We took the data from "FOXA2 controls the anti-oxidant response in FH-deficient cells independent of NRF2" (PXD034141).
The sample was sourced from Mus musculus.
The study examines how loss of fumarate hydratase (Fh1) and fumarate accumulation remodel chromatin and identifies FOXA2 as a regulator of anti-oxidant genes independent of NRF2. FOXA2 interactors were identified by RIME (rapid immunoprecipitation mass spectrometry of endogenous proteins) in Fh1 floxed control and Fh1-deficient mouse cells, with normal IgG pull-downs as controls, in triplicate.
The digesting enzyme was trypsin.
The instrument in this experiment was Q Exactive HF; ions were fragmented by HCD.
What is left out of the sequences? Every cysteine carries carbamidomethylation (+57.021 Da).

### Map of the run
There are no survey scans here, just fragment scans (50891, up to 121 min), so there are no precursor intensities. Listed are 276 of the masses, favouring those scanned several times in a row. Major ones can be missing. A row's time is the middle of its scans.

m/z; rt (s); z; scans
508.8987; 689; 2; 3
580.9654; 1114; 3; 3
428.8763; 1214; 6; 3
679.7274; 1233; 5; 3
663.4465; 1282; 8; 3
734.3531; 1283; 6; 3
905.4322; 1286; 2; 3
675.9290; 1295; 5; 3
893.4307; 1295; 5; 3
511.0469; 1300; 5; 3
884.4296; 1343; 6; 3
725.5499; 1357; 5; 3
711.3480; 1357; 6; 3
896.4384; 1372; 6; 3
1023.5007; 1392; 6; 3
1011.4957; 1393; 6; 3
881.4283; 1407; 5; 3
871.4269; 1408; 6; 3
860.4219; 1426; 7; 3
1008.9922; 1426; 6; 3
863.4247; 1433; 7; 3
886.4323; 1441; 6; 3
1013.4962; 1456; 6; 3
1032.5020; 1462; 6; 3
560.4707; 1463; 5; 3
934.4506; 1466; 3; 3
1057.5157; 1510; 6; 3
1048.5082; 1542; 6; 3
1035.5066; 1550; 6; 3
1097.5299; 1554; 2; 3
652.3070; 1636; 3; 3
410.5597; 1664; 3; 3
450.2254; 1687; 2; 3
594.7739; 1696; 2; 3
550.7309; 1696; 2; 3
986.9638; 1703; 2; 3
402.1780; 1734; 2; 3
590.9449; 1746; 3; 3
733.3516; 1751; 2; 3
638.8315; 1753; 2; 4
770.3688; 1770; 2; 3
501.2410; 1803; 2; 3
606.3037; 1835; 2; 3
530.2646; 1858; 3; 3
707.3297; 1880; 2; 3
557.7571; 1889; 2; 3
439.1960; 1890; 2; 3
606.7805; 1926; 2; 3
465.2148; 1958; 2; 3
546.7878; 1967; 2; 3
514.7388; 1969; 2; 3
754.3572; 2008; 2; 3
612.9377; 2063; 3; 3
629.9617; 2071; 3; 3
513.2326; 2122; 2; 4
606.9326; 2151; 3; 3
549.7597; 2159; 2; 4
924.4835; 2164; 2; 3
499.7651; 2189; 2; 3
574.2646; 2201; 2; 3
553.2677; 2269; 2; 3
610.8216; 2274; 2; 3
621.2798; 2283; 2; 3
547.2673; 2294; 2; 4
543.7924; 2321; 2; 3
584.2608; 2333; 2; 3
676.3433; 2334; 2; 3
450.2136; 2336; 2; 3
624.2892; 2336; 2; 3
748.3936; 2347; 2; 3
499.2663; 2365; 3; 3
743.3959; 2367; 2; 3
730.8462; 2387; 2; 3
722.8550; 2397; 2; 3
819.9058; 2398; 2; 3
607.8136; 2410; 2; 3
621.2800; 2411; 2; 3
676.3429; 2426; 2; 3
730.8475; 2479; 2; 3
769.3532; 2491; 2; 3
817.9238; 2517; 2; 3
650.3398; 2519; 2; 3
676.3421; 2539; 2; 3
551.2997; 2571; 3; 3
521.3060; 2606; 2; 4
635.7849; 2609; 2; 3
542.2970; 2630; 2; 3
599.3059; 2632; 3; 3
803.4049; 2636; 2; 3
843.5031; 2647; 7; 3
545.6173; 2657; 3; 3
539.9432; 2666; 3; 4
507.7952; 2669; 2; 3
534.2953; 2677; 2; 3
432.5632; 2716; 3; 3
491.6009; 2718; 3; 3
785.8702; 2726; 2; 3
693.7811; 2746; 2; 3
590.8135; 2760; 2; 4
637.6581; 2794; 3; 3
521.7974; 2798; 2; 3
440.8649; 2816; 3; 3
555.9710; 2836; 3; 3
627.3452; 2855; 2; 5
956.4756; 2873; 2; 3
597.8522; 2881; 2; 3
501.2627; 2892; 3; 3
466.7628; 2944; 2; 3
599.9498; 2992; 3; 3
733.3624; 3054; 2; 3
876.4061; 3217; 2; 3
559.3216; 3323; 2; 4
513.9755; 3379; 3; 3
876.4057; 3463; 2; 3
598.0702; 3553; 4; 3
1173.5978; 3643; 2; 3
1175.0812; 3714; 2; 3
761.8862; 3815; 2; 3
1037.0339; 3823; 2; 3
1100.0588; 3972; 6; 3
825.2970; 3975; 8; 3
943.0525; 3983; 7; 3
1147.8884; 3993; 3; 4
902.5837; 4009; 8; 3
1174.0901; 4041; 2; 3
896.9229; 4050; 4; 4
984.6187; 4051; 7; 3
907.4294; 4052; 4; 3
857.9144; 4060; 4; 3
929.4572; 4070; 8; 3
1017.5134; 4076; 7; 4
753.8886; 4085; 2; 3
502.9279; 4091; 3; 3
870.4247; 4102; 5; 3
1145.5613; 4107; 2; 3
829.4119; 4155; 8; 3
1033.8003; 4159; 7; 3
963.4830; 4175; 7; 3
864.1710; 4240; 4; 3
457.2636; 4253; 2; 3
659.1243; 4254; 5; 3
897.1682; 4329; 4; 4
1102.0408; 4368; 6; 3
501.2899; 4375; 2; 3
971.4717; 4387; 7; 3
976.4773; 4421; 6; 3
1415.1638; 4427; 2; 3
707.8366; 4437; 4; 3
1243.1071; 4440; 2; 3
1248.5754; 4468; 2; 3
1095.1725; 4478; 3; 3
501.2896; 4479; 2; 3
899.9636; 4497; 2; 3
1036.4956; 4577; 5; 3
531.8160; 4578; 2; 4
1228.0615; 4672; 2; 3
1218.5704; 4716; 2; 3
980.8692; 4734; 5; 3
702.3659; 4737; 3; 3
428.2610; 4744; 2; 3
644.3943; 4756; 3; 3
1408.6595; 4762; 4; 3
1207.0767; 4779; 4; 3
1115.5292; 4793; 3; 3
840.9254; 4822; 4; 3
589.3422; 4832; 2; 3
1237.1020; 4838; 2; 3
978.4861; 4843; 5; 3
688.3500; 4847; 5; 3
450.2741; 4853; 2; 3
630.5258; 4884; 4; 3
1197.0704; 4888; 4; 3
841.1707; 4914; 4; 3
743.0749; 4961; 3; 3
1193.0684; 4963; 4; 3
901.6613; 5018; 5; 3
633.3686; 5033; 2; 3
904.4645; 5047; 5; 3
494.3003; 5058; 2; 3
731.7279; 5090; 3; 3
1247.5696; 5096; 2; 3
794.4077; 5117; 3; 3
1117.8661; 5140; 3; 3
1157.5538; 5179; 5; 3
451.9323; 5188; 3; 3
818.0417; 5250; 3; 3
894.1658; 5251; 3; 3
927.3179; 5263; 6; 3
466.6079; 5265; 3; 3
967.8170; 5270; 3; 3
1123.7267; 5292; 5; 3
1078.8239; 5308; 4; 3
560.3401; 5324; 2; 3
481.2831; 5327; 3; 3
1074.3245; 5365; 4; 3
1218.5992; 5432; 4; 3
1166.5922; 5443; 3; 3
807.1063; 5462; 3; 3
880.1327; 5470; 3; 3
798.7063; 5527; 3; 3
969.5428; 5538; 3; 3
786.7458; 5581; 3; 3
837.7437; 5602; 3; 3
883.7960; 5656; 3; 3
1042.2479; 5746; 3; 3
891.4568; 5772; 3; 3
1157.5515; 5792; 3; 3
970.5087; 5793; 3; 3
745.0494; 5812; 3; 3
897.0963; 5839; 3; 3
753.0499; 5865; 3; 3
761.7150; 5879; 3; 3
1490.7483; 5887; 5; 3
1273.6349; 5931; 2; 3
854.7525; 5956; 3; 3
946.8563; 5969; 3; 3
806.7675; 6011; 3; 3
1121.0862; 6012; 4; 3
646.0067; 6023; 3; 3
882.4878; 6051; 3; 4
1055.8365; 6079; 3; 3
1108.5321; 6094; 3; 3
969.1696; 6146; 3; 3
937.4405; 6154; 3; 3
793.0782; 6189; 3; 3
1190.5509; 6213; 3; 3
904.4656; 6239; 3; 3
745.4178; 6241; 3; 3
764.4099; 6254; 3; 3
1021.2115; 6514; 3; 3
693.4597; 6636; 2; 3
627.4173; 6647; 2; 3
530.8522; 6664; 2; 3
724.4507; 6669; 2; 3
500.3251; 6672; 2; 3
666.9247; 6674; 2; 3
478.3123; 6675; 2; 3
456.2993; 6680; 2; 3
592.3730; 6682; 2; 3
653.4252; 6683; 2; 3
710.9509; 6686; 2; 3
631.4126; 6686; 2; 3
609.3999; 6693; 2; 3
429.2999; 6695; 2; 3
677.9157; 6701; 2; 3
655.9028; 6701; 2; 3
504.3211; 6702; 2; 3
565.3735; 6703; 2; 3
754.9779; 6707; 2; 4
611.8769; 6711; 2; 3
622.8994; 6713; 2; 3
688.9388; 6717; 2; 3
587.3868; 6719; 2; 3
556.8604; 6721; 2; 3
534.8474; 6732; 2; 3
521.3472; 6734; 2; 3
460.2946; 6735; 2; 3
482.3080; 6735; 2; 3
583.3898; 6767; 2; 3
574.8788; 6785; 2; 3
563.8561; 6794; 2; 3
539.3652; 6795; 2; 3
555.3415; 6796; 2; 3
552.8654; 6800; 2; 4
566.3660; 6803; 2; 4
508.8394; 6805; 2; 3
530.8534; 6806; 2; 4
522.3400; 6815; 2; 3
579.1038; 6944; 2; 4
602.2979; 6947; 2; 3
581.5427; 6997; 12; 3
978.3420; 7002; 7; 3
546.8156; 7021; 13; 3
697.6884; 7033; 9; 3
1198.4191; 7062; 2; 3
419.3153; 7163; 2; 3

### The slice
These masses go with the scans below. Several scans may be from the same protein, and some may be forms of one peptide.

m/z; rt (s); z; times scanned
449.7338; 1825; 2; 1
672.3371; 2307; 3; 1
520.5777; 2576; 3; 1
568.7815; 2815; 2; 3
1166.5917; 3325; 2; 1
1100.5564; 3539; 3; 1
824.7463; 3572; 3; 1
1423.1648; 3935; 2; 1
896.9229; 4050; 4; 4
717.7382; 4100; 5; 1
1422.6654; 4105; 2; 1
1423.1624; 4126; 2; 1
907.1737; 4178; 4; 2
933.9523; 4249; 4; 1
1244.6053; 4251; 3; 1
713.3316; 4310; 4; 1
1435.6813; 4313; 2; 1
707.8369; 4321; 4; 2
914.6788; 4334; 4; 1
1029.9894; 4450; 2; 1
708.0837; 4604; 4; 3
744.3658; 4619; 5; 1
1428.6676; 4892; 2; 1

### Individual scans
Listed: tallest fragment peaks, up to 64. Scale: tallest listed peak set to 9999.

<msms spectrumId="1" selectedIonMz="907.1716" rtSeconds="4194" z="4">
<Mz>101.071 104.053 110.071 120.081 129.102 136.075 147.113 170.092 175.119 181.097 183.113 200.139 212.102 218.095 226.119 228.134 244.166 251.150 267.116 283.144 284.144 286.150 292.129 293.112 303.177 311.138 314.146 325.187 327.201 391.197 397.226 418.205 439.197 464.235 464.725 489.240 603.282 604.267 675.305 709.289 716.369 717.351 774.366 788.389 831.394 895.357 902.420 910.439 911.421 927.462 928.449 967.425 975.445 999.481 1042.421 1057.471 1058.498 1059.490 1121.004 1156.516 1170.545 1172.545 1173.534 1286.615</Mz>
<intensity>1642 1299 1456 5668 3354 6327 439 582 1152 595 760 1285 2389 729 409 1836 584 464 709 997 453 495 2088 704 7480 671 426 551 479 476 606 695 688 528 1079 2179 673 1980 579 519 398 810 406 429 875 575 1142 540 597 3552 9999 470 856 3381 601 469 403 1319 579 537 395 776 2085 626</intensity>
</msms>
Peaks accounted for: no ion series assigned
Candidate: unidentified

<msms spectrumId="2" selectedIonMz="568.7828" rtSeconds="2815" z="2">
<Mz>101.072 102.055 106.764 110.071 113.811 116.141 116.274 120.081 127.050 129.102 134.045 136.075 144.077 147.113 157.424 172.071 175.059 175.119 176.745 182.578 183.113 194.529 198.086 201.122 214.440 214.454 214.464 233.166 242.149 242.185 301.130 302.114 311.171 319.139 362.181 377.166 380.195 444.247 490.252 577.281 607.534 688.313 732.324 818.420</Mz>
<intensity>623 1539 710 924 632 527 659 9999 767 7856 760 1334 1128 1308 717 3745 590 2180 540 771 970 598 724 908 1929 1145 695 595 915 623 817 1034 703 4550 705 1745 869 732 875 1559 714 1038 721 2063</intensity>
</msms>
Peaks accounted for: 134.045 (y1) | 377.166 (y3) | 490.252 (y4) | 577.281 (y5) | 818.420 (y7) | 172.071 (b2) | 319.139 (b3) | 688.313 (y6-NH3) | 301.130 (b3-H2O) | 302.114 (b3-NH3) | 144.077 (a2) | 183.113 (internal SL-H2O) | 201.122 (internal SL) | 242.149 (internal IQ) | 242.185 (internal LK) | 444.247 (internal SLKD) | 101.072 (Q immonium) | 120.081 (F immonium)
Candidate: NGFIQSLKDD (prob. 99%)
From: Immunoglobulin G-binding protein A (spa, P38507, Staphylococcus aureus), a common contaminant

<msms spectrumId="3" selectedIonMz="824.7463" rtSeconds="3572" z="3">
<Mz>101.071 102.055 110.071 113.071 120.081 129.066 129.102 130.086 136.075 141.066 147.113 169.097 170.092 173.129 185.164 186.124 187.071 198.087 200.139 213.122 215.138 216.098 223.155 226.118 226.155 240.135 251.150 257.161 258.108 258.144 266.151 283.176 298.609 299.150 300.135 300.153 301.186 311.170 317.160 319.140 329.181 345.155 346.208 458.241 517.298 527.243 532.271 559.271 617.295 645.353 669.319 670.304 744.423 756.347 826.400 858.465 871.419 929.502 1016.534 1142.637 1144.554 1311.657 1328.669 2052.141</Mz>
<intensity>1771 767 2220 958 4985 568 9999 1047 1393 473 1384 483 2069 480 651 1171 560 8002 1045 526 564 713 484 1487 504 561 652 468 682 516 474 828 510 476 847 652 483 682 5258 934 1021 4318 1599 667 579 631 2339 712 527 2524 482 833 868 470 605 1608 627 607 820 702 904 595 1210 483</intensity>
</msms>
Peaks accounted for: 147.113 (y1) | 346.208 (y3) | 532.271 (y5) | 645.353 (y6) | 744.423 (y7) | 858.465 (y8) | 929.502 (y9) | 1016.534 (y10) | 141.066 (b1) | 198.087 (b2) | 345.155 (b3) | 458.241 (b4) | 1144.554 (b10) | 129.102 (y1-H2O) | 130.086 (y1-NH3) | 257.161 (y2-H2O) | 258.144 (y2-NH3) | 329.181 (y3-NH3) | 1311.657 (y13-NH3) | 113.071 (a1) | 170.092 (a2) | 317.160 (a3) | 187.071 (internal GE) | 216.098 (internal QS) | 258.108 (internal GEA) | 300.153 (internal LGE) | 101.071 (Q immonium) | 102.055 (E immonium) | 120.081 (F immonium)
Candidate: (+26)-NGFIQSLKDDPSQSANVLGEAQK (prob. 90%)
From: Immunoglobulin G-binding protein A (spa, P38507, Staphylococcus aureus), a common contaminant

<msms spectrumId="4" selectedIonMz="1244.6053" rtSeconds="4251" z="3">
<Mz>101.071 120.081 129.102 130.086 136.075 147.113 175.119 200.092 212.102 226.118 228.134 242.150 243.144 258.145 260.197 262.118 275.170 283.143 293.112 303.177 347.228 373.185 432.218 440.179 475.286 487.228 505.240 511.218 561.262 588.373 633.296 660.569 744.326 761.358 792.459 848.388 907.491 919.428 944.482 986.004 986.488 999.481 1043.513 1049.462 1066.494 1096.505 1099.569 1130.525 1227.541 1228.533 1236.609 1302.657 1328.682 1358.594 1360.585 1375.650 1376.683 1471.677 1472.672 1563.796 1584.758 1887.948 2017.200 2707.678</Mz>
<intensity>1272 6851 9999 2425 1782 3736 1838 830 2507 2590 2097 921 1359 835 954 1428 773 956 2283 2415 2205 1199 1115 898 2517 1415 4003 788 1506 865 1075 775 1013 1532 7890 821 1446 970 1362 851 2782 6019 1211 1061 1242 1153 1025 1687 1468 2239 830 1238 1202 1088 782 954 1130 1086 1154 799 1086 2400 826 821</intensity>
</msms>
Peaks accounted for: 147.113 (y1) | 260.197 (y2) | 347.228 (y3) | 475.286 (y4) | 588.373 (y5) | 792.459 (y7) | 262.118 (b2) | 505.240 (b4) | 633.296 (b5) | 761.358 (b6) | 848.388 (b7) | 919.428 (b8) | 1066.494 (b9) | 1358.594 (b11) | 1471.677 (b12) | 1584.758 (b13) | 129.102 (y1-H2O) | 130.086 (y1-NH3) | 373.185 (b3-NH3) | 487.228 (b4-H2O) | 744.326 (b6-NH3) | 1049.462 (b9-NH3) | 212.102 (internal PN) | 228.134 (internal LN) | 242.150 (internal IQ) | 243.144 (internal NK) | 293.112 (internal YE) | 440.179 (internal FYE) | 511.218 (internal AFYE) | 101.071 (Q immonium) | 120.081 (F immonium) | 136.075 (Y immonium) | 1472.672 (b12 isotope)
Candidate: FNKDQQSAFYEILNM(ox)PNLNEEQRNGFIQSLK (prob. 98%)
From: Immunoglobulin G-binding protein A (spa, P38507, Staphylococcus aureus), a common contaminant

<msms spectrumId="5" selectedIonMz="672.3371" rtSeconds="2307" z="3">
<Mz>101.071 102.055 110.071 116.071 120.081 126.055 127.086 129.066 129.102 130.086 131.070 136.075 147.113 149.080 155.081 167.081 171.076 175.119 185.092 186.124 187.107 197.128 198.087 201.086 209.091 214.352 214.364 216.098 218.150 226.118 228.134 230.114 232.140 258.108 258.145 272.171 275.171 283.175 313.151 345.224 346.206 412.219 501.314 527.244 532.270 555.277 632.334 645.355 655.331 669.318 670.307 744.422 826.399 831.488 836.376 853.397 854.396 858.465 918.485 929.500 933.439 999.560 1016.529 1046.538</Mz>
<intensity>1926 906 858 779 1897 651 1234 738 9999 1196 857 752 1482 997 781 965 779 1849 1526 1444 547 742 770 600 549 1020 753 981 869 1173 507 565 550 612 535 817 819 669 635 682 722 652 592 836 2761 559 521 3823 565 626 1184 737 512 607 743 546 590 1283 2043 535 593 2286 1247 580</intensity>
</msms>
Against scan 3, the neutral mass is about 457.23 Da lighter. Recurring here: that scan's y1, y3, y5, y6, y7, y8, y9 and y10.
Peaks accounted for: 147.113 (y1) | 275.171 (y2) | 346.206 (y3) | 532.270 (y5) | 645.355 (y6) | 744.422 (y7) | 858.465 (y8) | 929.500 (y9) | 1016.529 (y10) | 216.098 (b2) | 129.102 (y1-H2O) | 130.086 (y1-NH3) | 258.145 (y2-NH3) | 198.087 (b2-H2O) | 555.277 (b5-NH3) | 669.318 (b6-H2O) | 670.307 (b6-NH3) | 853.397 (b8-H2O) | 826.399 (b16-H2O++) | 101.071 (a1) | 258.108 (internal GEA) | 313.151 (internal PSQ) | 102.055 (E immonium) | 854.396 (b8-H2O isotope)
Candidate: QSLKDDPSQSANVLGEAQK (prob. 99%)
From: Immunoglobulin G-binding protein A (spa, P38507, Staphylococcus aureus), a common contaminant

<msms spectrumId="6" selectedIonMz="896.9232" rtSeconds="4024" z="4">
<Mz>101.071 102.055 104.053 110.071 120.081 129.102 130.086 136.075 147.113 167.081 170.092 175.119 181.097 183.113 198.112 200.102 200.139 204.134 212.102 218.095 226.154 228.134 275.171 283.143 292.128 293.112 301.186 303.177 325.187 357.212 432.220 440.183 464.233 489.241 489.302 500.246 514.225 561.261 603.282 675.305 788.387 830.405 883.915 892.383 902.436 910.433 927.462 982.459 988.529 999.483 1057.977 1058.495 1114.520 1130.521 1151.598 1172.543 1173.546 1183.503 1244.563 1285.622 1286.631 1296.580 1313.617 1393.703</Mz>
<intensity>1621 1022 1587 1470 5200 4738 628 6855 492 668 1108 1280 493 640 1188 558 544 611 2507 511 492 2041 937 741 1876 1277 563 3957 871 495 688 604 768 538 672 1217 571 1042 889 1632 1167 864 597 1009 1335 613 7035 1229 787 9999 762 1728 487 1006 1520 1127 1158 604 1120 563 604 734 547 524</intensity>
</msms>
Peaks accounted for: 175.119 (y1) | 303.177 (y2) | 432.220 (y3) | 561.261 (y4) | 675.305 (y5) | 788.387 (y6) | 902.436 (y7) | 999.483 (y8) | 500.246 (y8++) | 1130.521 (y9) | 1244.563 (y10) | 514.225 (b5) | 1057.977 (b18++) | 1114.520 (b19++) | 982.459 (y8-NH3) | 200.102 (internal AQ) | 200.139 (internal LN-CO) | 212.102 (internal PN) | 228.134 (internal LN) | 293.112 (internal YE) | 325.187 (internal PNL) | 440.183 (internal FYE) | 101.071 (Q immonium) | 102.055 (E immonium) | 104.053 (M immonium) | 120.081 (F immonium) | 136.075 (Y immonium)
Candidate: ADAQQNKFN(deam)KDQQSAFYEILNMPNLNEEQR (prob. 35%); else ADAQQN(deam)KFNKDQQSAFYEILNMPNLNEEQR (prob. 30%); else ADAQQNKFNKDQQ(deam)SAFYEILNMPNLNEEQR (prob. 5%); else ADAQQNKFNKDQ(deam)QSAFYEILNMPNLNEEQR (prob. 5%)
The site of the modification is ambiguous.
From: Immunoglobulin G-binding protein A (spa, P38507, Staphylococcus aureus), a common contaminant, if the peptide is right

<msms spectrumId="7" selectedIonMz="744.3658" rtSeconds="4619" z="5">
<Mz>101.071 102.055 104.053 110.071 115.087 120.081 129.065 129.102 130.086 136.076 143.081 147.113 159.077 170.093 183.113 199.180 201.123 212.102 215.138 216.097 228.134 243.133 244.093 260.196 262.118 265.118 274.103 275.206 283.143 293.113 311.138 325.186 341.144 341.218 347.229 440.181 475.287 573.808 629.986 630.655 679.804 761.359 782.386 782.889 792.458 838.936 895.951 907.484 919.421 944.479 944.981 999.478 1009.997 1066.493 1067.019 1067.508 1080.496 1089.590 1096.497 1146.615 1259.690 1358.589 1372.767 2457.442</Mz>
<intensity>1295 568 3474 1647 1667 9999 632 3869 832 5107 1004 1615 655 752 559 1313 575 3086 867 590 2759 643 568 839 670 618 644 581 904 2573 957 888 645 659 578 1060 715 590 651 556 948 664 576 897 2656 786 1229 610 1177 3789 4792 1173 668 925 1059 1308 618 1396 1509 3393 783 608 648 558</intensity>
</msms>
Peaks accounted for: 147.113 (y1) | 260.196 (y2) | 347.229 (y3) | 475.287 (y4) | 792.458 (y7) | 907.484 (y8) | 782.386 (y13++) | 838.936 (y14++) | 895.951 (y15++) | 944.479 (y16++) | 629.986 (y16+++) | 1009.997 (y17++) | 1067.019 (y18++) | 262.118 (b2) | 761.359 (b6) | 919.421 (b8) | 1066.493 (b9) | 1358.589 (b11) | 679.804 (b11++) | 129.102 (y1-H2O) | 130.086 (y1-NH3) | 159.077 (internal SA) | 183.113 (internal SL-H2O) | 201.123 (internal SL) | 212.102 (internal PN) | 215.138 (internal EI-CO) | 216.097 (internal QS) | 228.134 (internal LN) | 243.133 (internal EI) | 244.093 (internal DQ) | 265.118 (internal YE-CO) | 283.143 (internal FY-CO) | 293.113 (internal YE) | 311.138 (internal FY) | 325.186 (internal PNL) | 341.218 (internal ILN) | 440.181 (internal FYE) | 101.071 (Q immonium) | 102.055 (E immonium) | 104.053 (M immonium) | 120.081 (F immonium) | 136.076 (Y immonium) | 782.889 (y13++ isotope) | 944.981 (y16++ isotope)
Candidate: FNKDQQSAFYEILNMPNLNEEQRN(deam)GFIQSLK with an M+1 precursor (prob. 90%)
From: Immunoglobulin G-binding protein A (spa, P38507, Staphylococcus aureus), a common contaminant

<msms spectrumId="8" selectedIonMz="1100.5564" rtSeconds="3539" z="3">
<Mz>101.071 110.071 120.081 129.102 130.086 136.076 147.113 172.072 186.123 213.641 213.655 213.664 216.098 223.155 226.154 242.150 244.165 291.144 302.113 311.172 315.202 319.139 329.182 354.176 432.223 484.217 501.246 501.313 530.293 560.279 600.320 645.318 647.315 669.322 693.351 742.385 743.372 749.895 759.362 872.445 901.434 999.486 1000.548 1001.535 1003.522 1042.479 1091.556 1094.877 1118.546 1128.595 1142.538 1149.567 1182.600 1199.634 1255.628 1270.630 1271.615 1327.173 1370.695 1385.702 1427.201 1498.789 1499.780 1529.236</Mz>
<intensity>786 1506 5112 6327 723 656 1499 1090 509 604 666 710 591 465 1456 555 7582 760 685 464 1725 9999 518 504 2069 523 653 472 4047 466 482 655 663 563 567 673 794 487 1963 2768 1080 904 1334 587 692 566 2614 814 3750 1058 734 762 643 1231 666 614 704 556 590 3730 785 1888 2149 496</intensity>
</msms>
Peaks accounted for: 147.113 (y1) | 244.165 (y2) | 315.202 (y3) | 530.293 (y5) | 645.318 (y6) | 759.362 (y7) | 872.445 (y8) | 1000.548 (y9) | 1128.595 (y10) | 1199.634 (y11) | 600.320 (y11++) | 1385.702 (y13) | 693.351 (y13++) | 1498.789 (y14) | 749.895 (y14++) | 1091.556 (y21++) | 1270.630 (y24++) | 1327.173 (y25++) | 1370.695 (y26++) | 172.072 (b2) | 319.139 (b3) | 432.223 (b4) | 560.279 (b5) | 647.315 (b6) | 1003.522 (b9) | 1118.546 (b10) | 901.434 (b17++) | 129.102 (y1-H2O) | 130.086 (y1-NH3) | 226.154 (y2-H2O) | 1182.600 (y11-NH3) | 302.113 (b3-NH3) | 742.385 (b7-H2O) | 743.372 (b7-NH3) | 291.144 (a3) | 1094.877 (p-NH3+++) | 216.098 (internal QS) | 242.150 (internal IQ) | 311.172 (internal IQS-H2O) | 329.182 (internal IQS) | 101.071 (Q immonium) | 120.081 (F immonium) | 1499.780 (y14 isotope)
Candidate: NGFIQSLKDDPSQSANVLGEAQKLNDSQAPK (prob. 99%)
From: Immunoglobulin G-binding protein A (spa, P38507, Staphylococcus aureus), a common contaminant

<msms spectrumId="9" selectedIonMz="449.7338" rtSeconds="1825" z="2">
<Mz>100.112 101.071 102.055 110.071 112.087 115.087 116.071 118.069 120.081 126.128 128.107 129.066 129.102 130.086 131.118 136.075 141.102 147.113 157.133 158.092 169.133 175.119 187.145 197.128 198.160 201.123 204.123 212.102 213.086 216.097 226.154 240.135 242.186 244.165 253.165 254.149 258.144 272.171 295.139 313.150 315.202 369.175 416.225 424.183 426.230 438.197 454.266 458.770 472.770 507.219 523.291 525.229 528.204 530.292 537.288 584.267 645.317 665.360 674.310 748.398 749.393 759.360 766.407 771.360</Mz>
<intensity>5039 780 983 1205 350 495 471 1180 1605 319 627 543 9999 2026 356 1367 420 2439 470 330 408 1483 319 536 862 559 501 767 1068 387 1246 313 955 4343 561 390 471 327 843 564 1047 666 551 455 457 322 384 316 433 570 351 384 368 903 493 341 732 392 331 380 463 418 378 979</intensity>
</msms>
Relative to scan 8, this peptide measures about 2401.19 Da lighter. The peaks in common include that scan's y1, y2, y3, y5, y6 and y7.
Peaks accounted for: 147.113 (y1) | 244.165 (y2) | 315.202 (y3) | 530.292 (y5) | 645.317 (y6) | 759.360 (y7) | 254.149 (b2) | 369.175 (b3) | 584.267 (b5) | 129.102 (y1-H2O) | 130.086 (y1-NH3) | 426.230 (y4-NH3) | 438.197 (b4-H2O) | 226.154 (a2) | 101.071 (Q immonium)
Candidate: (+26)-LNDSQAPK (prob. 90%)
From: Immunoglobulin G-binding protein A (spa, P38507, Staphylococcus aureus), a common contaminant

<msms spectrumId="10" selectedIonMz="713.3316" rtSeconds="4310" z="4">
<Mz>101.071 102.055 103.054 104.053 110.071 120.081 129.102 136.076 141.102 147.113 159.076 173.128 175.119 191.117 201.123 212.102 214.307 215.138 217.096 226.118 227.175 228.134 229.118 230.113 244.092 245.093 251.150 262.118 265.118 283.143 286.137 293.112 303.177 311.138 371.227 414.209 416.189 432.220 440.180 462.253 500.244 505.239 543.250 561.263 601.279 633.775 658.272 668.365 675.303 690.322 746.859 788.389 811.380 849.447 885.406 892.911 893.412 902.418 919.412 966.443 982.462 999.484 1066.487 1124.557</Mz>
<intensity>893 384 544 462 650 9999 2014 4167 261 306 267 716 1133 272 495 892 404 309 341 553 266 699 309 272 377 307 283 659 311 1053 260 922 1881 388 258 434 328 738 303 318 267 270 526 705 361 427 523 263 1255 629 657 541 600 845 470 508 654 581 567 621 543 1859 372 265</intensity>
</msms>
Peaks accounted for: no ion series assigned
Candidate: unidentified

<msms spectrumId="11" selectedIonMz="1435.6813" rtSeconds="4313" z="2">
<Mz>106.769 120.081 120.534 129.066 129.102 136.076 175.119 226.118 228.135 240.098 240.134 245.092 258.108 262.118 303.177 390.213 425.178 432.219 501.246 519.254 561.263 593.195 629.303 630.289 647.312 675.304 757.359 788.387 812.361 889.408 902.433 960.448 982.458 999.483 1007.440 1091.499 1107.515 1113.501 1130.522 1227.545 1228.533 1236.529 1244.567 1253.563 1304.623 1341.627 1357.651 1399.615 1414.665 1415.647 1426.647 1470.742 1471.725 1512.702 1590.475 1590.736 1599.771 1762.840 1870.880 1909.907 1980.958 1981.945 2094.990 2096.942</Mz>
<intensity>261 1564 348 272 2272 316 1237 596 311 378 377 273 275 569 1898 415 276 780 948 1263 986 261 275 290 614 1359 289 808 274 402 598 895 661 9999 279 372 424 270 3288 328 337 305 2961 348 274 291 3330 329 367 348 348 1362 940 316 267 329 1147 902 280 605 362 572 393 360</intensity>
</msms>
Peaks accounted for: 175.119 (y1) | 303.177 (y2) | 561.263 (y4) | 788.387 (y6) | 902.433 (y7) | 999.483 (y8) | 1130.522 (y9) | 1244.567 (y10) | 1357.651 (y11) | 1470.742 (y12) | 1599.771 (y13) | 1762.840 (y14) | 1909.907 (y15) | 1980.958 (y16) | 262.118 (b2) | 432.219 (b3) | 675.304 (b5) | 982.458 (y8-NH3) | 1113.501 (y9-NH3) | 1227.545 (y10-NH3) | 245.092 (b2-NH3) | 1253.563 (b10-H2O) | 647.312 (a5) | 228.135 (internal LN) | 240.098 (internal EQ-H2O) | 258.108 (internal EQ) | 120.081 (F immonium) | 136.076 (Y immonium) | 1981.945 (y16 isotope)
Candidate: FNK(ac)DQQSAFYEILNMPNLNEEQR (prob. 90%)
From: Immunoglobulin G-binding protein A (spa, P38507, Staphylococcus aureus), a common contaminant

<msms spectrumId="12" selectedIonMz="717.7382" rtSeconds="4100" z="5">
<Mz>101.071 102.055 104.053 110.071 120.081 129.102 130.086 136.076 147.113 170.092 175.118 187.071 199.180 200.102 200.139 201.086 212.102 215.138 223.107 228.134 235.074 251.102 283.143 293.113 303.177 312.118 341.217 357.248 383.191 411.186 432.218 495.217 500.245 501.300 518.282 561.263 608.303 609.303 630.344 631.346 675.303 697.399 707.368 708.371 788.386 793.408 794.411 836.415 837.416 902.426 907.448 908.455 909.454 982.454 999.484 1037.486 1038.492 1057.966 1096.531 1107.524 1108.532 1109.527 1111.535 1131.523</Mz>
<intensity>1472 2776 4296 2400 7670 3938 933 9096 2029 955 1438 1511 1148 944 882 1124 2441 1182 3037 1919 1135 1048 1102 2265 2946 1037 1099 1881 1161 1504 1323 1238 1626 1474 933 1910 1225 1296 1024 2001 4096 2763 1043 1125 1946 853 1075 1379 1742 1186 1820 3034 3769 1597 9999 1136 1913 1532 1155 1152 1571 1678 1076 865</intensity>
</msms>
Peaks accounted for: 175.118 (y1) | 303.177 (y2) | 432.218 (y3) | 561.263 (y4) | 675.303 (y5) | 788.386 (y6) | 902.426 (y7) | 999.484 (y8) | 500.245 (y8++) | 187.071 (b2) | 1057.966 (b18++) | 982.454 (y8-NH3) | 200.102 (internal AQ) | 200.139 (internal LN-CO) | 212.102 (internal PN) | 228.134 (internal LN) | 293.113 (internal YE) | 341.217 (internal ILN) | 101.071 (Q immonium) | 102.055 (E immonium) | 104.053 (M immonium) | 120.081 (F immonium) | 136.076 (Y immonium)
Candidate: ADAQQN(deam)KFNKDQQSAFYEILNMPNLNEEQR (prob. 35%); else ADAQQNKFN(deam)KDQQSAFYEILNMPNLNEEQR (prob. 30%); else ADAQQNKFNKDQQ(deam)SAFYEILNMPNLNEEQR (prob. 5%); else ADAQQ(deam)NKFNKDQQSAFYEILNMPNLNEEQR (prob. 5%)
The site of the modification is ambiguous.
From: Immunoglobulin G-binding protein A (spa, P38507, Staphylococcus aureus), a common contaminant, if the peptide is right

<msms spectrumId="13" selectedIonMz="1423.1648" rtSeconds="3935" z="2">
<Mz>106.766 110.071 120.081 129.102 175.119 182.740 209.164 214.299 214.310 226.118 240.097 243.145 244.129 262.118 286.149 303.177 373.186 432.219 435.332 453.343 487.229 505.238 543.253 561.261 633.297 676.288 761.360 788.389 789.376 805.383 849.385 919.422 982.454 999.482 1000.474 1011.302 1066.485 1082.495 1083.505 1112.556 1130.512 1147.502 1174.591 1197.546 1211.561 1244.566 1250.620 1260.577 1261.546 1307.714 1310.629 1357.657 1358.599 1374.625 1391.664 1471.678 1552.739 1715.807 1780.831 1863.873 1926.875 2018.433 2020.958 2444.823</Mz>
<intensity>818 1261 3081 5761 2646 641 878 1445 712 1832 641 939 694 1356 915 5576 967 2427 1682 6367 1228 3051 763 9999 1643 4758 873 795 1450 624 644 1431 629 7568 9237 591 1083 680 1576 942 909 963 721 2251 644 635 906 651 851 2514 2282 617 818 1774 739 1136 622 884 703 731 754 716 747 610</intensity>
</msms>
Relative to scan 4, the neutral mass is about 886.48 Da lighter. The peaks in common include that scan's b2, b4, b5, b6, b8, b9, b11 and b12.
Peaks accounted for: 175.119 (y1) | 303.177 (y2) | 432.219 (y3) | 561.261 (y4) | 676.288 (y5) | 789.376 (y6) | 1000.474 (y8) | 1147.502 (y9) | 1261.546 (y10) | 1374.625 (y11) | 1926.875 (y15) | 262.118 (b2) | 505.238 (b4) | 633.297 (b5) | 761.360 (b6) | 919.422 (b8) | 1066.485 (b9) | 1358.599 (b11) | 1471.678 (b12) | 286.149 (y2-NH3) | 543.253 (y4-H2O) | 982.454 (y8-H2O) | 1083.505 (y9-CH4SO) | 1197.546 (y10-CH4SO) | 1310.629 (y11-CH4SO) | 2020.958 (y17-CH4SO) | 373.186 (b3-NH3) | 487.229 (b4-H2O) | 243.145 (internal NK) | 244.129 (internal KD) | 120.081 (F immonium)
Candidate: FNKDQQSAFYEILNM(ox)PNLN(deam)EEQR (prob. 99%)
From: Immunoglobulin G-binding protein A (spa, P38507, Staphylococcus aureus), a common contaminant

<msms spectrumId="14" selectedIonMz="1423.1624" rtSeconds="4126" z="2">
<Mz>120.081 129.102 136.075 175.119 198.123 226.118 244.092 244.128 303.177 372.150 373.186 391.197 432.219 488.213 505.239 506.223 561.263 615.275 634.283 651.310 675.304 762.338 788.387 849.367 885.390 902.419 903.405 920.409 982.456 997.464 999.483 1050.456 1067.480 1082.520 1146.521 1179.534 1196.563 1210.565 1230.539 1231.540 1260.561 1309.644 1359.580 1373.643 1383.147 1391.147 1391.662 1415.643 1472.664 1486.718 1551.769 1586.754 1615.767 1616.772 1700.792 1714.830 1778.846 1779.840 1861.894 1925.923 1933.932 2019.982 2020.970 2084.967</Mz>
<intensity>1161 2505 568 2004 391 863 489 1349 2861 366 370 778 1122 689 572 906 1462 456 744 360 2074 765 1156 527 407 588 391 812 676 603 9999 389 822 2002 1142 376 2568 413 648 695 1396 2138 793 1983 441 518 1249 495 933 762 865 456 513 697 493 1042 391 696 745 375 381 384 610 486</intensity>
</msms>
The same precursor as scan 13, but 3 min later. A modification may sit on another residue here, which would move the fragments between the two sites. The peaks in common include that scan's y1, y2, y3 and y4.
Peaks accounted for: 175.119 (y1) | 303.177 (y2) | 432.219 (y3) | 561.263 (y4) | 675.304 (y5) | 788.387 (y6) | 999.483 (y8) | 1146.521 (y9) | 1260.561 (y10) | 1373.643 (y11) | 1486.718 (y12) | 1615.767 (y13) | 1778.846 (y14) | 391.197 (b3) | 506.223 (b4) | 634.283 (b5) | 762.338 (b6) | 849.367 (b7) | 920.409 (b8) | 1067.480 (b9) | 1230.539 (b10) | 1359.580 (b11) | 1472.664 (b12) | 982.456 (y8-NH3) | 1082.520 (y9-CH4SO) | 1196.563 (y10-CH4SO) | 1309.644 (y11-CH4SO) | 1551.769 (y13-CH4SO) | 1714.830 (y14-CH4SO) | 1861.894 (y15-CH4SO) | 2019.982 (y17-CH4SO) | 373.186 (b3-H2O) | 488.213 (b4-H2O) | 1050.456 (b9-NH3) | 1391.147 (p-CH4SO++) | 244.092 (internal DQ) | 244.128 (internal N(deam)K) | 372.150 (internal DQQ) | 120.081 (F immonium) | 136.075 (Y immonium) | 1231.540 (b10 isotope) | 1616.772 (y13 isotope) | 1779.840 (y14 isotope) | 2020.970 (y17-CH4SO isotope)
Candidate: FN(deam)KDQQSAFYEILNM(ox)PNLNEEQR (prob. 95%)
From: Immunoglobulin G-binding protein A (spa, P38507, Staphylococcus aureus), a common contaminant

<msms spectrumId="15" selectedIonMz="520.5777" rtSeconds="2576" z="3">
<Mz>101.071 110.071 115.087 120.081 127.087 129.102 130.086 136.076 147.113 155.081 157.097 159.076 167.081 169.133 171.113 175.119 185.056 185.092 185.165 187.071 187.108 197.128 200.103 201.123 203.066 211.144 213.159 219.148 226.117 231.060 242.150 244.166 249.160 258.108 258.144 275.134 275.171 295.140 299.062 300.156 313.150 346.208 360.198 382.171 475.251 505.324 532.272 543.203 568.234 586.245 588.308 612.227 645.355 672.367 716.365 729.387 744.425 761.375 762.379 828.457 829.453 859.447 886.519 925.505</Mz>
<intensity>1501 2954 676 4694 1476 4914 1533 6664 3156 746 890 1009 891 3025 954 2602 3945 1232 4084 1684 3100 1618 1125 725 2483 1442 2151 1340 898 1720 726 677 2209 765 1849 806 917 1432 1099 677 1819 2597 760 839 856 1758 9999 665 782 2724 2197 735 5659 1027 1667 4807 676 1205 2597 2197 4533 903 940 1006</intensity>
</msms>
Relative to scan 5, this peptide measures about 455.28 Da lighter. Shared peaks include that scan's y1, y2, y3, y5, y6 and y7.
Peaks accounted for: 147.113 (y1) | 275.171 (y2) | 346.208 (y3) | 475.251 (y4) | 532.272 (y5) | 645.355 (y6) | 744.425 (y7) | 859.447 (y8) | 231.060 (b2) | 543.203 (b5) | 129.102 (y1-H2O) | 130.086 (y1-NH3) | 258.144 (y2-NH3) | 612.227 (b6-H2O) | 203.066 (a2) | 258.108 (internal GEA) | 295.140 (internal PSQ-H2O) | 300.156 (internal LGE) | 313.150 (internal PSQ) | 586.245 (internal PSQSAN(deam)) | 101.071 (Q immonium)
Candidate: DDPSQSAN(deam)VLGEAQK (prob. 95%)
From: Immunoglobulin G-binding protein A (spa, P38507, Staphylococcus aureus), a common contaminant

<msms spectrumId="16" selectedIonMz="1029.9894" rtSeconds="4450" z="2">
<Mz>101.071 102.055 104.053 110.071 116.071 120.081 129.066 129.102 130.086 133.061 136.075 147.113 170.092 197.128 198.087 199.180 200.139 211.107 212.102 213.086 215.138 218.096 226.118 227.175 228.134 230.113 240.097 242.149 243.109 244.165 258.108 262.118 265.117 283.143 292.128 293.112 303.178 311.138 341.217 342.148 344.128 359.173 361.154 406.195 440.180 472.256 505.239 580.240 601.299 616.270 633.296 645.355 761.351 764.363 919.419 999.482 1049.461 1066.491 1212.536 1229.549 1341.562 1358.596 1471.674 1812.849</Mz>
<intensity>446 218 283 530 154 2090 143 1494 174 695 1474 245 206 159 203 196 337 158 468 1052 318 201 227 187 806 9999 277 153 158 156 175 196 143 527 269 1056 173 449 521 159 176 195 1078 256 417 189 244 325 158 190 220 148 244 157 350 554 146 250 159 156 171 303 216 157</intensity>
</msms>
Against scan 4, the neutral mass is about 1672.83 Da lighter. Shared peaks include scan 4's b2, b4, b5, b6, b8, b9, b11 and b12.
Peaks accounted for: 133.061 (y1) | 230.113 (y2) | 361.154 (y3) | 262.118 (b2) | 505.239 (b4) | 633.296 (b5) | 761.351 (b6) | 919.419 (b8) | 1066.491 (b9) | 1229.549 (b10) | 1358.596 (b11) | 1471.674 (b12) | 212.102 (y2-H2O) | 213.086 (y2-NH3) | 344.128 (y3-NH3) | 616.270 (b5-NH3) | 1049.461 (b9-NH3) | 1212.536 (b10-NH3) | 1341.562 (b11-NH3) | 199.180 (internal IL-CO) | 200.139 (internal LN-CO) | 227.175 (internal IL) | 228.134 (internal LN) | 265.117 (internal YE-CO) | 283.143 (internal FY-CO) | 293.112 (internal YE) | 311.138 (internal FY) | 341.217 (internal ILN) | 359.173 (internal LNM) | 406.195 (internal YEI) | 440.180 (internal FYE) | 472.256 (internal ILNM) | 101.071 (Q immonium) | 102.055 (E immonium) | 104.053 (M immonium) | 120.081 (F immonium) | 136.075 (Y immonium)
Candidate: FNKDQQSAFYEILNMPN (prob. 99%)
From: Immunoglobulin G-binding protein A (spa, P38507, Staphylococcus aureus), a common contaminant

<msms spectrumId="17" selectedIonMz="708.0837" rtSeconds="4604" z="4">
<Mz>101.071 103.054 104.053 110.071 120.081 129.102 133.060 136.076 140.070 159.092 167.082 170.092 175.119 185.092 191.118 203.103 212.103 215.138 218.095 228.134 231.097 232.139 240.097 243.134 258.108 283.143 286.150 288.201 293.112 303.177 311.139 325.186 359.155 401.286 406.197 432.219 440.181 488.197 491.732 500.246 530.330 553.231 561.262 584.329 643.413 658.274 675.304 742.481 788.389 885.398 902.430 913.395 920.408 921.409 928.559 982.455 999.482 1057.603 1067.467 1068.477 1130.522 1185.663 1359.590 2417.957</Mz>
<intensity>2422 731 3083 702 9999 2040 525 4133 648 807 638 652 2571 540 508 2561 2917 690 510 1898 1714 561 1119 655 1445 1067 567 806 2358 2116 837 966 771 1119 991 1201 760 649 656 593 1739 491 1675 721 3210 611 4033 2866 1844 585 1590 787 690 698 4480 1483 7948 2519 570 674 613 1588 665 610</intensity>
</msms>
Compared with scan 14, the neutral mass is about 16.00 Da lighter. The peaks in common include scan 14's b11, y1, y2, y3, y4, y5, y6 and y8. Shifted by that mass: that scan's y9 to 1130.522.
Peaks accounted for: 175.119 (y1) | 303.177 (y2) | 432.219 (y3) | 561.262 (y4) | 675.304 (y5) | 788.389 (y6) | 902.430 (y7) | 999.482 (y8) | 500.246 (y8++) | 1130.522 (y9) | 920.408 (b8) | 1067.467 (b9) | 1359.590 (b11) | 286.150 (y2-NH3) | 658.274 (y5-NH3) | 885.398 (y7-NH3) | 982.455 (y8-NH3) | 491.732 (y8-NH3++) | 212.103 (internal PN) | 215.138 (internal EI-CO) | 228.134 (internal LN) | 240.097 (internal EQ-H2O) | 243.134 (internal EI) | 258.108 (internal EQ) | 283.143 (internal FY-CO) | 293.112 (internal YE) | 311.139 (internal FY) | 325.186 (internal PNL) | 359.155 (internal N(deam)KD) | 406.197 (internal YEI) | 440.181 (internal FYE) | 101.071 (Q immonium) | 104.053 (M immonium) | 120.081 (F immonium) | 136.076 (Y immonium) | 921.409 (b8 isotope) | 1068.477 (b9 isotope)
Candidate: FN(deam)KDQQSAFYEILNMPNLNEEQR (prob. 80%); else FNKDQ(deam)QSAFYEILNMPNLNEEQR (prob. 10%); else FNKDQQ(deam)SAFYEILNMPNLNEEQR (prob. 5%)
The site of the modification is ambiguous.
From: Immunoglobulin G-binding protein A (spa, P38507, Staphylococcus aureus), a common contaminant

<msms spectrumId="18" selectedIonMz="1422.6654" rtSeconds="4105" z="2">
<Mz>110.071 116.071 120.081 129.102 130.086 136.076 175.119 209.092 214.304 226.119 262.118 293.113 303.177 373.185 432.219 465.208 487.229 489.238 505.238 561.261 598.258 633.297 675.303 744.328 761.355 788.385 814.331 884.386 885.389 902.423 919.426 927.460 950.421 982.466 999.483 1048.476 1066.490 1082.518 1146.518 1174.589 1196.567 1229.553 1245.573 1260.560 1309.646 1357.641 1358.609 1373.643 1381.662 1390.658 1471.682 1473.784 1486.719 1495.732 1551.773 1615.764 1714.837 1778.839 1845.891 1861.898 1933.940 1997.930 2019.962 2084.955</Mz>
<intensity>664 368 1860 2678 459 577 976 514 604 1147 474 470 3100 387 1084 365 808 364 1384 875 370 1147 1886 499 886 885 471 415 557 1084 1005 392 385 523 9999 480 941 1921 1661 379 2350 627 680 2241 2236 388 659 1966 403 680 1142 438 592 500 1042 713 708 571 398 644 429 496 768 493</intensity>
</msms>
Against scan 14, the neutral mass is about 0.99 Da lighter. Shared peaks include that scan's y6, y8, y9, y10, y11, y12, y13 and y14. Moved by the same mass: scan 14's b4 to 505.238, b5 to 633.297, b6 to 761.355, b8 to 919.426, b9 to 1066.490.
Peaks accounted for: 175.119 (y1) | 303.177 (y2) | 432.219 (y3) | 561.261 (y4) | 675.303 (y5) | 788.385 (y6) | 902.423 (y7) | 999.483 (y8) | 1146.518 (y9) | 1260.560 (y10) | 1373.643 (y11) | 1486.719 (y12) | 1615.764 (y13) | 1778.839 (y14) | 262.118 (b2) | 505.238 (b4) | 633.297 (b5) | 761.355 (b6) | 919.426 (b8) | 1066.490 (b9) | 1229.553 (b10) | 1358.609 (b11) | 1471.682 (b12) | 1082.518 (y9-CH4SO) | 1196.567 (y10-CH4SO) | 1309.646 (y11-CH4SO) | 1551.773 (y13-CH4SO) | 1714.837 (y14-CH4SO) | 1861.898 (y15-CH4SO) | 2019.962 (y17-CH4SO) | 373.185 (b3-NH3) | 487.229 (b4-H2O) | 744.328 (b6-NH3) | 1048.476 (b9-H2O) | 1390.658 (p-CH4SO++) | 293.113 (internal YE) | 120.081 (F immonium) | 136.076 (Y immonium)
Candidate: FNKDQQSAFYEILNM(ox)PNLNEEQR (prob. 99%)
From: Immunoglobulin G-binding protein A (spa, P38507, Staphylococcus aureus), a common contaminant

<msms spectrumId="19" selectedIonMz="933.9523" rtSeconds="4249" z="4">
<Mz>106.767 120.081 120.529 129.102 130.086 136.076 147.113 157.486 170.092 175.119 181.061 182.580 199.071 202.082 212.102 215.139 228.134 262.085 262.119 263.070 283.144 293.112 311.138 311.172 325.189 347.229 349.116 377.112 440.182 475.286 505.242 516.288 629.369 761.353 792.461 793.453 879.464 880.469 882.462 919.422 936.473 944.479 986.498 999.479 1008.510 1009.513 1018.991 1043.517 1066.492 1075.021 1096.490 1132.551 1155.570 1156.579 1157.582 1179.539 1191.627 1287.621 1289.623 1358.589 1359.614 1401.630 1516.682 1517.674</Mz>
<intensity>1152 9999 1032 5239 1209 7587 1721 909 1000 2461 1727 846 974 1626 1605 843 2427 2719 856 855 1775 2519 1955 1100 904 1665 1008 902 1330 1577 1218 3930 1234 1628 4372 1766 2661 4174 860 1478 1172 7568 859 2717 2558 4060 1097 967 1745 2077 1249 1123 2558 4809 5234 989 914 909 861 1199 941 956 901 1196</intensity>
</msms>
Relative to scan 4, the neutral mass is about 0.99 Da heavier. The peaks in common include scan 4's b6, b8, b9, b11, y1, y3, y4 and y7.
Peaks accounted for: 147.113 (y1) | 347.229 (y3) | 475.286 (y4) | 792.461 (y7) | 1191.627 (y10) | 944.479 (y16++) | 1075.021 (y18++) | 262.119 (b2) | 505.242 (b4) | 761.353 (b6) | 919.422 (b8) | 1066.492 (b9) | 1358.589 (b11) | 129.102 (y1-H2O) | 130.086 (y1-NH3) | 325.189 (internal PNL) | 440.182 (internal FYE) | 120.081 (F immonium) | 136.076 (Y immonium)
Candidate: FNKDQQSAFYEILNM(ox)PNLNEEQRN(deam)GFIQSLK (prob. 85%)
From: Immunoglobulin G-binding protein A (spa, P38507, Staphylococcus aureus), a common contaminant

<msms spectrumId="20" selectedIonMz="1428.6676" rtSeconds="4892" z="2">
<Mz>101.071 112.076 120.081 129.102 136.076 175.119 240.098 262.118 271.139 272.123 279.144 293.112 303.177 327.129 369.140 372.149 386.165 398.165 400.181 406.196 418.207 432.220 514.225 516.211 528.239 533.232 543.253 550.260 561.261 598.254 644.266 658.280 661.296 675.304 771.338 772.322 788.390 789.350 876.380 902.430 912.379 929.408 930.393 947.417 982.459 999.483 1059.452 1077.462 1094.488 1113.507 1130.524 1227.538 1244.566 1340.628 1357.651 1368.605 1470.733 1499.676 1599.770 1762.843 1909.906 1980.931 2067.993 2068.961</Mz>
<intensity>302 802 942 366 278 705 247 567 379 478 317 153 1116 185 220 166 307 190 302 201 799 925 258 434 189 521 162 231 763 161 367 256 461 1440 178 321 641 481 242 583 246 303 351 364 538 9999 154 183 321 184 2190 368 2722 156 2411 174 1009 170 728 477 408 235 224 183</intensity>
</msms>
Relative to scan 18, the neutral mass is about 12.00 Da heavier. Recurring here: that scan's y1, y2, y3, y4, y5, y6, y7 and y8.
Peaks accounted for: 175.119 (y1) | 303.177 (y2) | 432.220 (y3) | 561.261 (y4) | 675.304 (y5) | 788.390 (y6) | 902.430 (y7) | 999.483 (y8) | 1130.524 (y9) | 1244.566 (y10) | 1357.651 (y11) | 1470.733 (y12) | 1599.770 (y13) | 1762.843 (y14) | 1909.906 (y15) | 1980.931 (y16) | 262.118 (b2) | 418.207 (b3) | 533.232 (b4) | 661.296 (b5) | 789.350 (b6) | 876.380 (b7) | 947.417 (b8) | 1094.488 (b9) | 1499.676 (b12) | 543.253 (y4-H2O) | 658.280 (y5-NH3) | 982.459 (y8-NH3) | 1113.507 (y9-NH3) | 1227.538 (y10-NH3) | 1340.628 (y11-NH3) | 516.211 (b4-NH3) | 644.266 (b5-NH3) | 771.338 (b6-H2O) | 772.322 (b6-NH3) | 929.408 (b8-H2O) | 930.393 (b8-NH3) | 1077.462 (b9-NH3) | 271.139 (internal NK(fo)) | 272.123 (internal K(fo)D) | 293.112 (internal YE) | 372.149 (internal DQQ) | 386.165 (internal NK(fo)D) | 400.181 (internal K(fo)DQ) | 406.196 (internal YEI) | 514.225 (internal NK(fo)DQ) | 528.239 (internal K(fo)DQQ) | 101.071 (Q immonium) | 120.081 (F immonium) | 136.076 (Y immonium)
Candidate: FNK(fo)DQQSAFYEILNMPNLNEEQR (prob. 85%)
From: Immunoglobulin G-binding protein A (spa, P38507, Staphylococcus aureus), a common contaminant

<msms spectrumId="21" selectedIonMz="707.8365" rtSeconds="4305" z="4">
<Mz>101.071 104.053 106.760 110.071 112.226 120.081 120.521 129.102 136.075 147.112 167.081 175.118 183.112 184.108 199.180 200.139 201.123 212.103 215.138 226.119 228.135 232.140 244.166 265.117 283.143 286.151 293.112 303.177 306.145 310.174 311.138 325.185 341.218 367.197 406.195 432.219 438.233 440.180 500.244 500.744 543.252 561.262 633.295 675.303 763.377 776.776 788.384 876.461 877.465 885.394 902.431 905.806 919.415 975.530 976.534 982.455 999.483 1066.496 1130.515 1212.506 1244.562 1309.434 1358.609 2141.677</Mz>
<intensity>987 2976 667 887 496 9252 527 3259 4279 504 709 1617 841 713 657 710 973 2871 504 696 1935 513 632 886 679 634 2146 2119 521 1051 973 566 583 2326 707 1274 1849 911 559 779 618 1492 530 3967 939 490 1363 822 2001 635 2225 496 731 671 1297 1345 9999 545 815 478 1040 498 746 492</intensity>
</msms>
Against scan 18, this peptide measures about 16.00 Da lighter. The peaks in common include scan 18's y1, y2, y3, y4, y5, y6, y7 and y8. Moved by the same mass: that scan's y9 to 1130.515, y10 to 1244.562.
Peaks accounted for: 175.118 (y1) | 303.177 (y2) | 432.219 (y3) | 561.262 (y4) | 675.303 (y5) | 788.384 (y6) | 902.431 (y7) | 999.483 (y8) | 500.244 (y8++) | 1130.515 (y9) | 1244.562 (y10) | 633.295 (b5) | 919.415 (b8) | 1066.496 (b9) | 1358.609 (b11) | 286.151 (y2-NH3) | 543.252 (y4-H2O) | 885.394 (y7-NH3) | 982.455 (y8-NH3) | 184.108 (internal PN-CO) | 200.139 (internal LN-CO) | 212.103 (internal PN) | 228.135 (internal LN) | 265.117 (internal YE-CO) | 283.143 (internal FY-CO) | 293.112 (internal YE) | 306.145 (internal SAF) | 311.138 (internal FY) | 325.185 (internal PNL) | 341.218 (internal ILN) | 406.195 (internal YEI) | 440.180 (internal FYE) | 101.071 (Q immonium) | 104.053 (M immonium) | 120.081 (F immonium) | 136.075 (Y immonium)
Candidate: FNKDQQSAFYEILNMPNLNEEQR (prob. 99%)
From: Immunoglobulin G-binding protein A (spa, P38507, Staphylococcus aureus), a common contaminant

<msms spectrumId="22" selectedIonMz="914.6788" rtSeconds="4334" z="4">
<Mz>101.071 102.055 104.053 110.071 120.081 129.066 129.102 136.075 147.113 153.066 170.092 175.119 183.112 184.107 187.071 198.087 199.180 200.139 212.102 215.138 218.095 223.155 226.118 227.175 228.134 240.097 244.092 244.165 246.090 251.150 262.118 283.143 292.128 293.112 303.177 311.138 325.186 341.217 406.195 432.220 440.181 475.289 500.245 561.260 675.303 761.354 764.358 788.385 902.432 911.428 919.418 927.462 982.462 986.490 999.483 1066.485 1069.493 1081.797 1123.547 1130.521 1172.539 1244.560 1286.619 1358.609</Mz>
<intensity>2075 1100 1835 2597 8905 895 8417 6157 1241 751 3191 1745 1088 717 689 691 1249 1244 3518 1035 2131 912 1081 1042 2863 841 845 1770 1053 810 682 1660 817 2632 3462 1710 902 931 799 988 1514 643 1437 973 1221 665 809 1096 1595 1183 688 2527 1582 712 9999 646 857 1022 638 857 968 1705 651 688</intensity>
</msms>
Peaks accounted for: 175.119 (y1) | 303.177 (y2) | 432.220 (y3) | 561.260 (y4) | 675.303 (y5) | 788.385 (y6) | 902.432 (y7) | 999.483 (y8) | 500.245 (y8++) | 187.071 (b2) | 982.462 (y8-NH3) | 240.097 (b3-H2O) | 325.186 (internal PNL) | 341.217 (internal ILN) | 406.195 (internal YEI) | 440.181 (internal FYE) | 101.071 (Q immonium) | 102.055 (E immonium) | 104.053 (M immonium) | 120.081 (F immonium) | 136.075 (Y immonium)
Candidate: ADAQQNK(prop)FNKDQQSAFYEILNM(ox)PNLNEEQR (prob. 20%); else ADAQQNKFNK(prop)DQQSAFYEILNM(ox)PNLNEEQR (prob. 15%)
The site of the modification is ambiguous.
From: Immunoglobulin G-binding protein A (spa, P38507, Staphylococcus aureus), a common contaminant, if the peptide is right

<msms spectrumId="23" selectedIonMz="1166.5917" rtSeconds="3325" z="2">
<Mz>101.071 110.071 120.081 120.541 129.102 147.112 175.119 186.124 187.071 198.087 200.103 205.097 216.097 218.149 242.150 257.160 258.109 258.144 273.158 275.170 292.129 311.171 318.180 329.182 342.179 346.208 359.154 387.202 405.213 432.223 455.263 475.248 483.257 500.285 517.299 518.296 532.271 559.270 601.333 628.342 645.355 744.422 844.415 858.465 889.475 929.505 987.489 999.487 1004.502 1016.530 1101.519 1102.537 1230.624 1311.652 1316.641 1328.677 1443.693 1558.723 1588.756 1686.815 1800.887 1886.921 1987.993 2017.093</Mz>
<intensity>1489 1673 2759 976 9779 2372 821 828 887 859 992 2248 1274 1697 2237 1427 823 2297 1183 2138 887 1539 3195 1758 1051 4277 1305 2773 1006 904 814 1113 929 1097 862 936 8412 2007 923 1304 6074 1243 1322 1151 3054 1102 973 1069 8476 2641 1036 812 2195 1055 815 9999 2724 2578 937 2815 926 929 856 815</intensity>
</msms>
Against scan 5, the neutral mass is about 317.18 Da heavier. Shared peaks include scan 5's y2, y3, y5, y6, y7, y8, y9 and y10.
Peaks accounted for: 147.112 (y1) | 275.170 (y2) | 346.208 (y3) | 475.248 (y4) | 532.271 (y5) | 645.355 (y6) | 744.422 (y7) | 858.465 (y8) | 929.505 (y9) | 1016.530 (y10) | 1328.677 (y13) | 1443.693 (y14) | 1558.723 (y15) | 1686.815 (y16) | 205.097 (b2) | 318.180 (b3) | 889.475 (b8) | 1004.502 (b9) | 1316.641 (b12) | 1588.756 (b15) | 844.415 (b16++) | 129.102 (y1-H2O) | 257.160 (y2-H2O) | 258.144 (y2-NH3) | 329.182 (y3-NH3) | 1311.652 (y13-NH3) | 999.487 (y19-NH3++) | 628.342 (b6-H2O) | 187.071 (internal GE) | 198.087 (internal QS-H2O) | 200.103 (internal AQ) | 216.097 (internal QS) | 242.150 (internal IQ) | 258.109 (internal GEA) | 359.154 (internal KDD) | 101.071 (Q immonium) | 120.081 (F immonium)
Candidate: GFIQSLKDDPSQSANVLGEAQK (prob. 98%)
From: Immunoglobulin G-binding protein A (spa, P38507, Staphylococcus aureus), a common contaminant

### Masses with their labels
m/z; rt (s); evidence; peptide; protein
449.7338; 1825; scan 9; (+26)-LNDSQAPK; spa of Staphylococcus aureus, a contaminant
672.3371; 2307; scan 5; QSLKDDPSQSANVLGEAQK; spa of Staphylococcus aureus, a contaminant
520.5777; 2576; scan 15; DDPSQSAN(deam)VLGEAQK; spa of Staphylococcus aureus, a contaminant
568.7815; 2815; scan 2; NGFIQSLKDD; spa of Staphylococcus aureus, a contaminant
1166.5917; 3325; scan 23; GFIQSLKDDPSQSANVLGEAQK; spa of Staphylococcus aureus, a contaminant
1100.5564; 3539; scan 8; NGFIQSLKDDPSQSANVLGEAQKLNDSQAPK; spa of Staphylococcus aureus, a contaminant
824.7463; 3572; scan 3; (+26)-NGFIQSLKDDPSQSANVLGEAQK; spa of Staphylococcus aureus, a contaminant
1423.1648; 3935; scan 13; FNKDQQSAFYEILNM(ox)PNLN(deam)EEQR; spa of Staphylococcus aureus, a contaminant
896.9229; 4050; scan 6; ADAQQNKFN(deam)KDQQSAFYEILNMPNLNEEQR (only a guess); spa of Staphylococcus aureus, a contaminant, if the peptide is right
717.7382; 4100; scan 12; ADAQQN(deam)KFNKDQQSAFYEILNMPNLNEEQR (only a guess); spa of Staphylococcus aureus, a contaminant, if the peptide is right
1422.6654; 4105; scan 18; FNKDQQSAFYEILNM(ox)PNLNEEQR; spa of Staphylococcus aureus, a contaminant
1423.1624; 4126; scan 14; FN(deam)KDQQSAFYEILNM(ox)PNLNEEQR; spa of Staphylococcus aureus, a contaminant
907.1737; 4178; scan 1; unknown; -
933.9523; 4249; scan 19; FNKDQQSAFYEILNM(ox)PNLNEEQRN(deam)GFIQSLK; spa of Staphylococcus aureus, a contaminant
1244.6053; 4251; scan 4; FNKDQQSAFYEILNM(ox)PNLNEEQRNGFIQSLK; spa of Staphylococcus aureus, a contaminant
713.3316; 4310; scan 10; unknown; -
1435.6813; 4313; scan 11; FNK(ac)DQQSAFYEILNMPNLNEEQR; spa of Staphylococcus aureus, a contaminant
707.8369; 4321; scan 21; FNKDQQSAFYEILNMPNLNEEQR; spa of Staphylococcus aureus, a contaminant
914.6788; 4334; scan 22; ADAQQNK(prop)FNKDQQSAFYEILNM(ox)PNLNEEQR (only a guess); spa of Staphylococcus aureus, a contaminant, if the peptide is right
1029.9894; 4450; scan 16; FNKDQQSAFYEILNMPN; spa of Staphylococcus aureus, a contaminant
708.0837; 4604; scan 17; FN(deam)KDQQSAFYEILNMPNLNEEQR (site uncertain); spa of Staphylococcus aureus, a contaminant
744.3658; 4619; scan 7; FNKDQQSAFYEILNMPNLNEEQRN(deam)GFIQSLK with an M+1 precursor; spa of Staphylococcus aureus, a contaminant
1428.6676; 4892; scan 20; FNK(fo)DQQSAFYEILNMPNLNEEQR; spa of Staphylococcus aureus, a contaminant

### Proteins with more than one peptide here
- Scans 2, 3, 4, 5, 7, 8, 9, 11, 13, 14, 15, 16, 17, 18, 19, 20, 21 and 23: 10 peptides of Immunoglobulin G-binding protein A (spa, P38507, Staphylococcus aureus), a common contaminant. These scans cover residues 62-92 and 100-130 of its 508 residues. Scans 6, 12 and 22 may belong here too.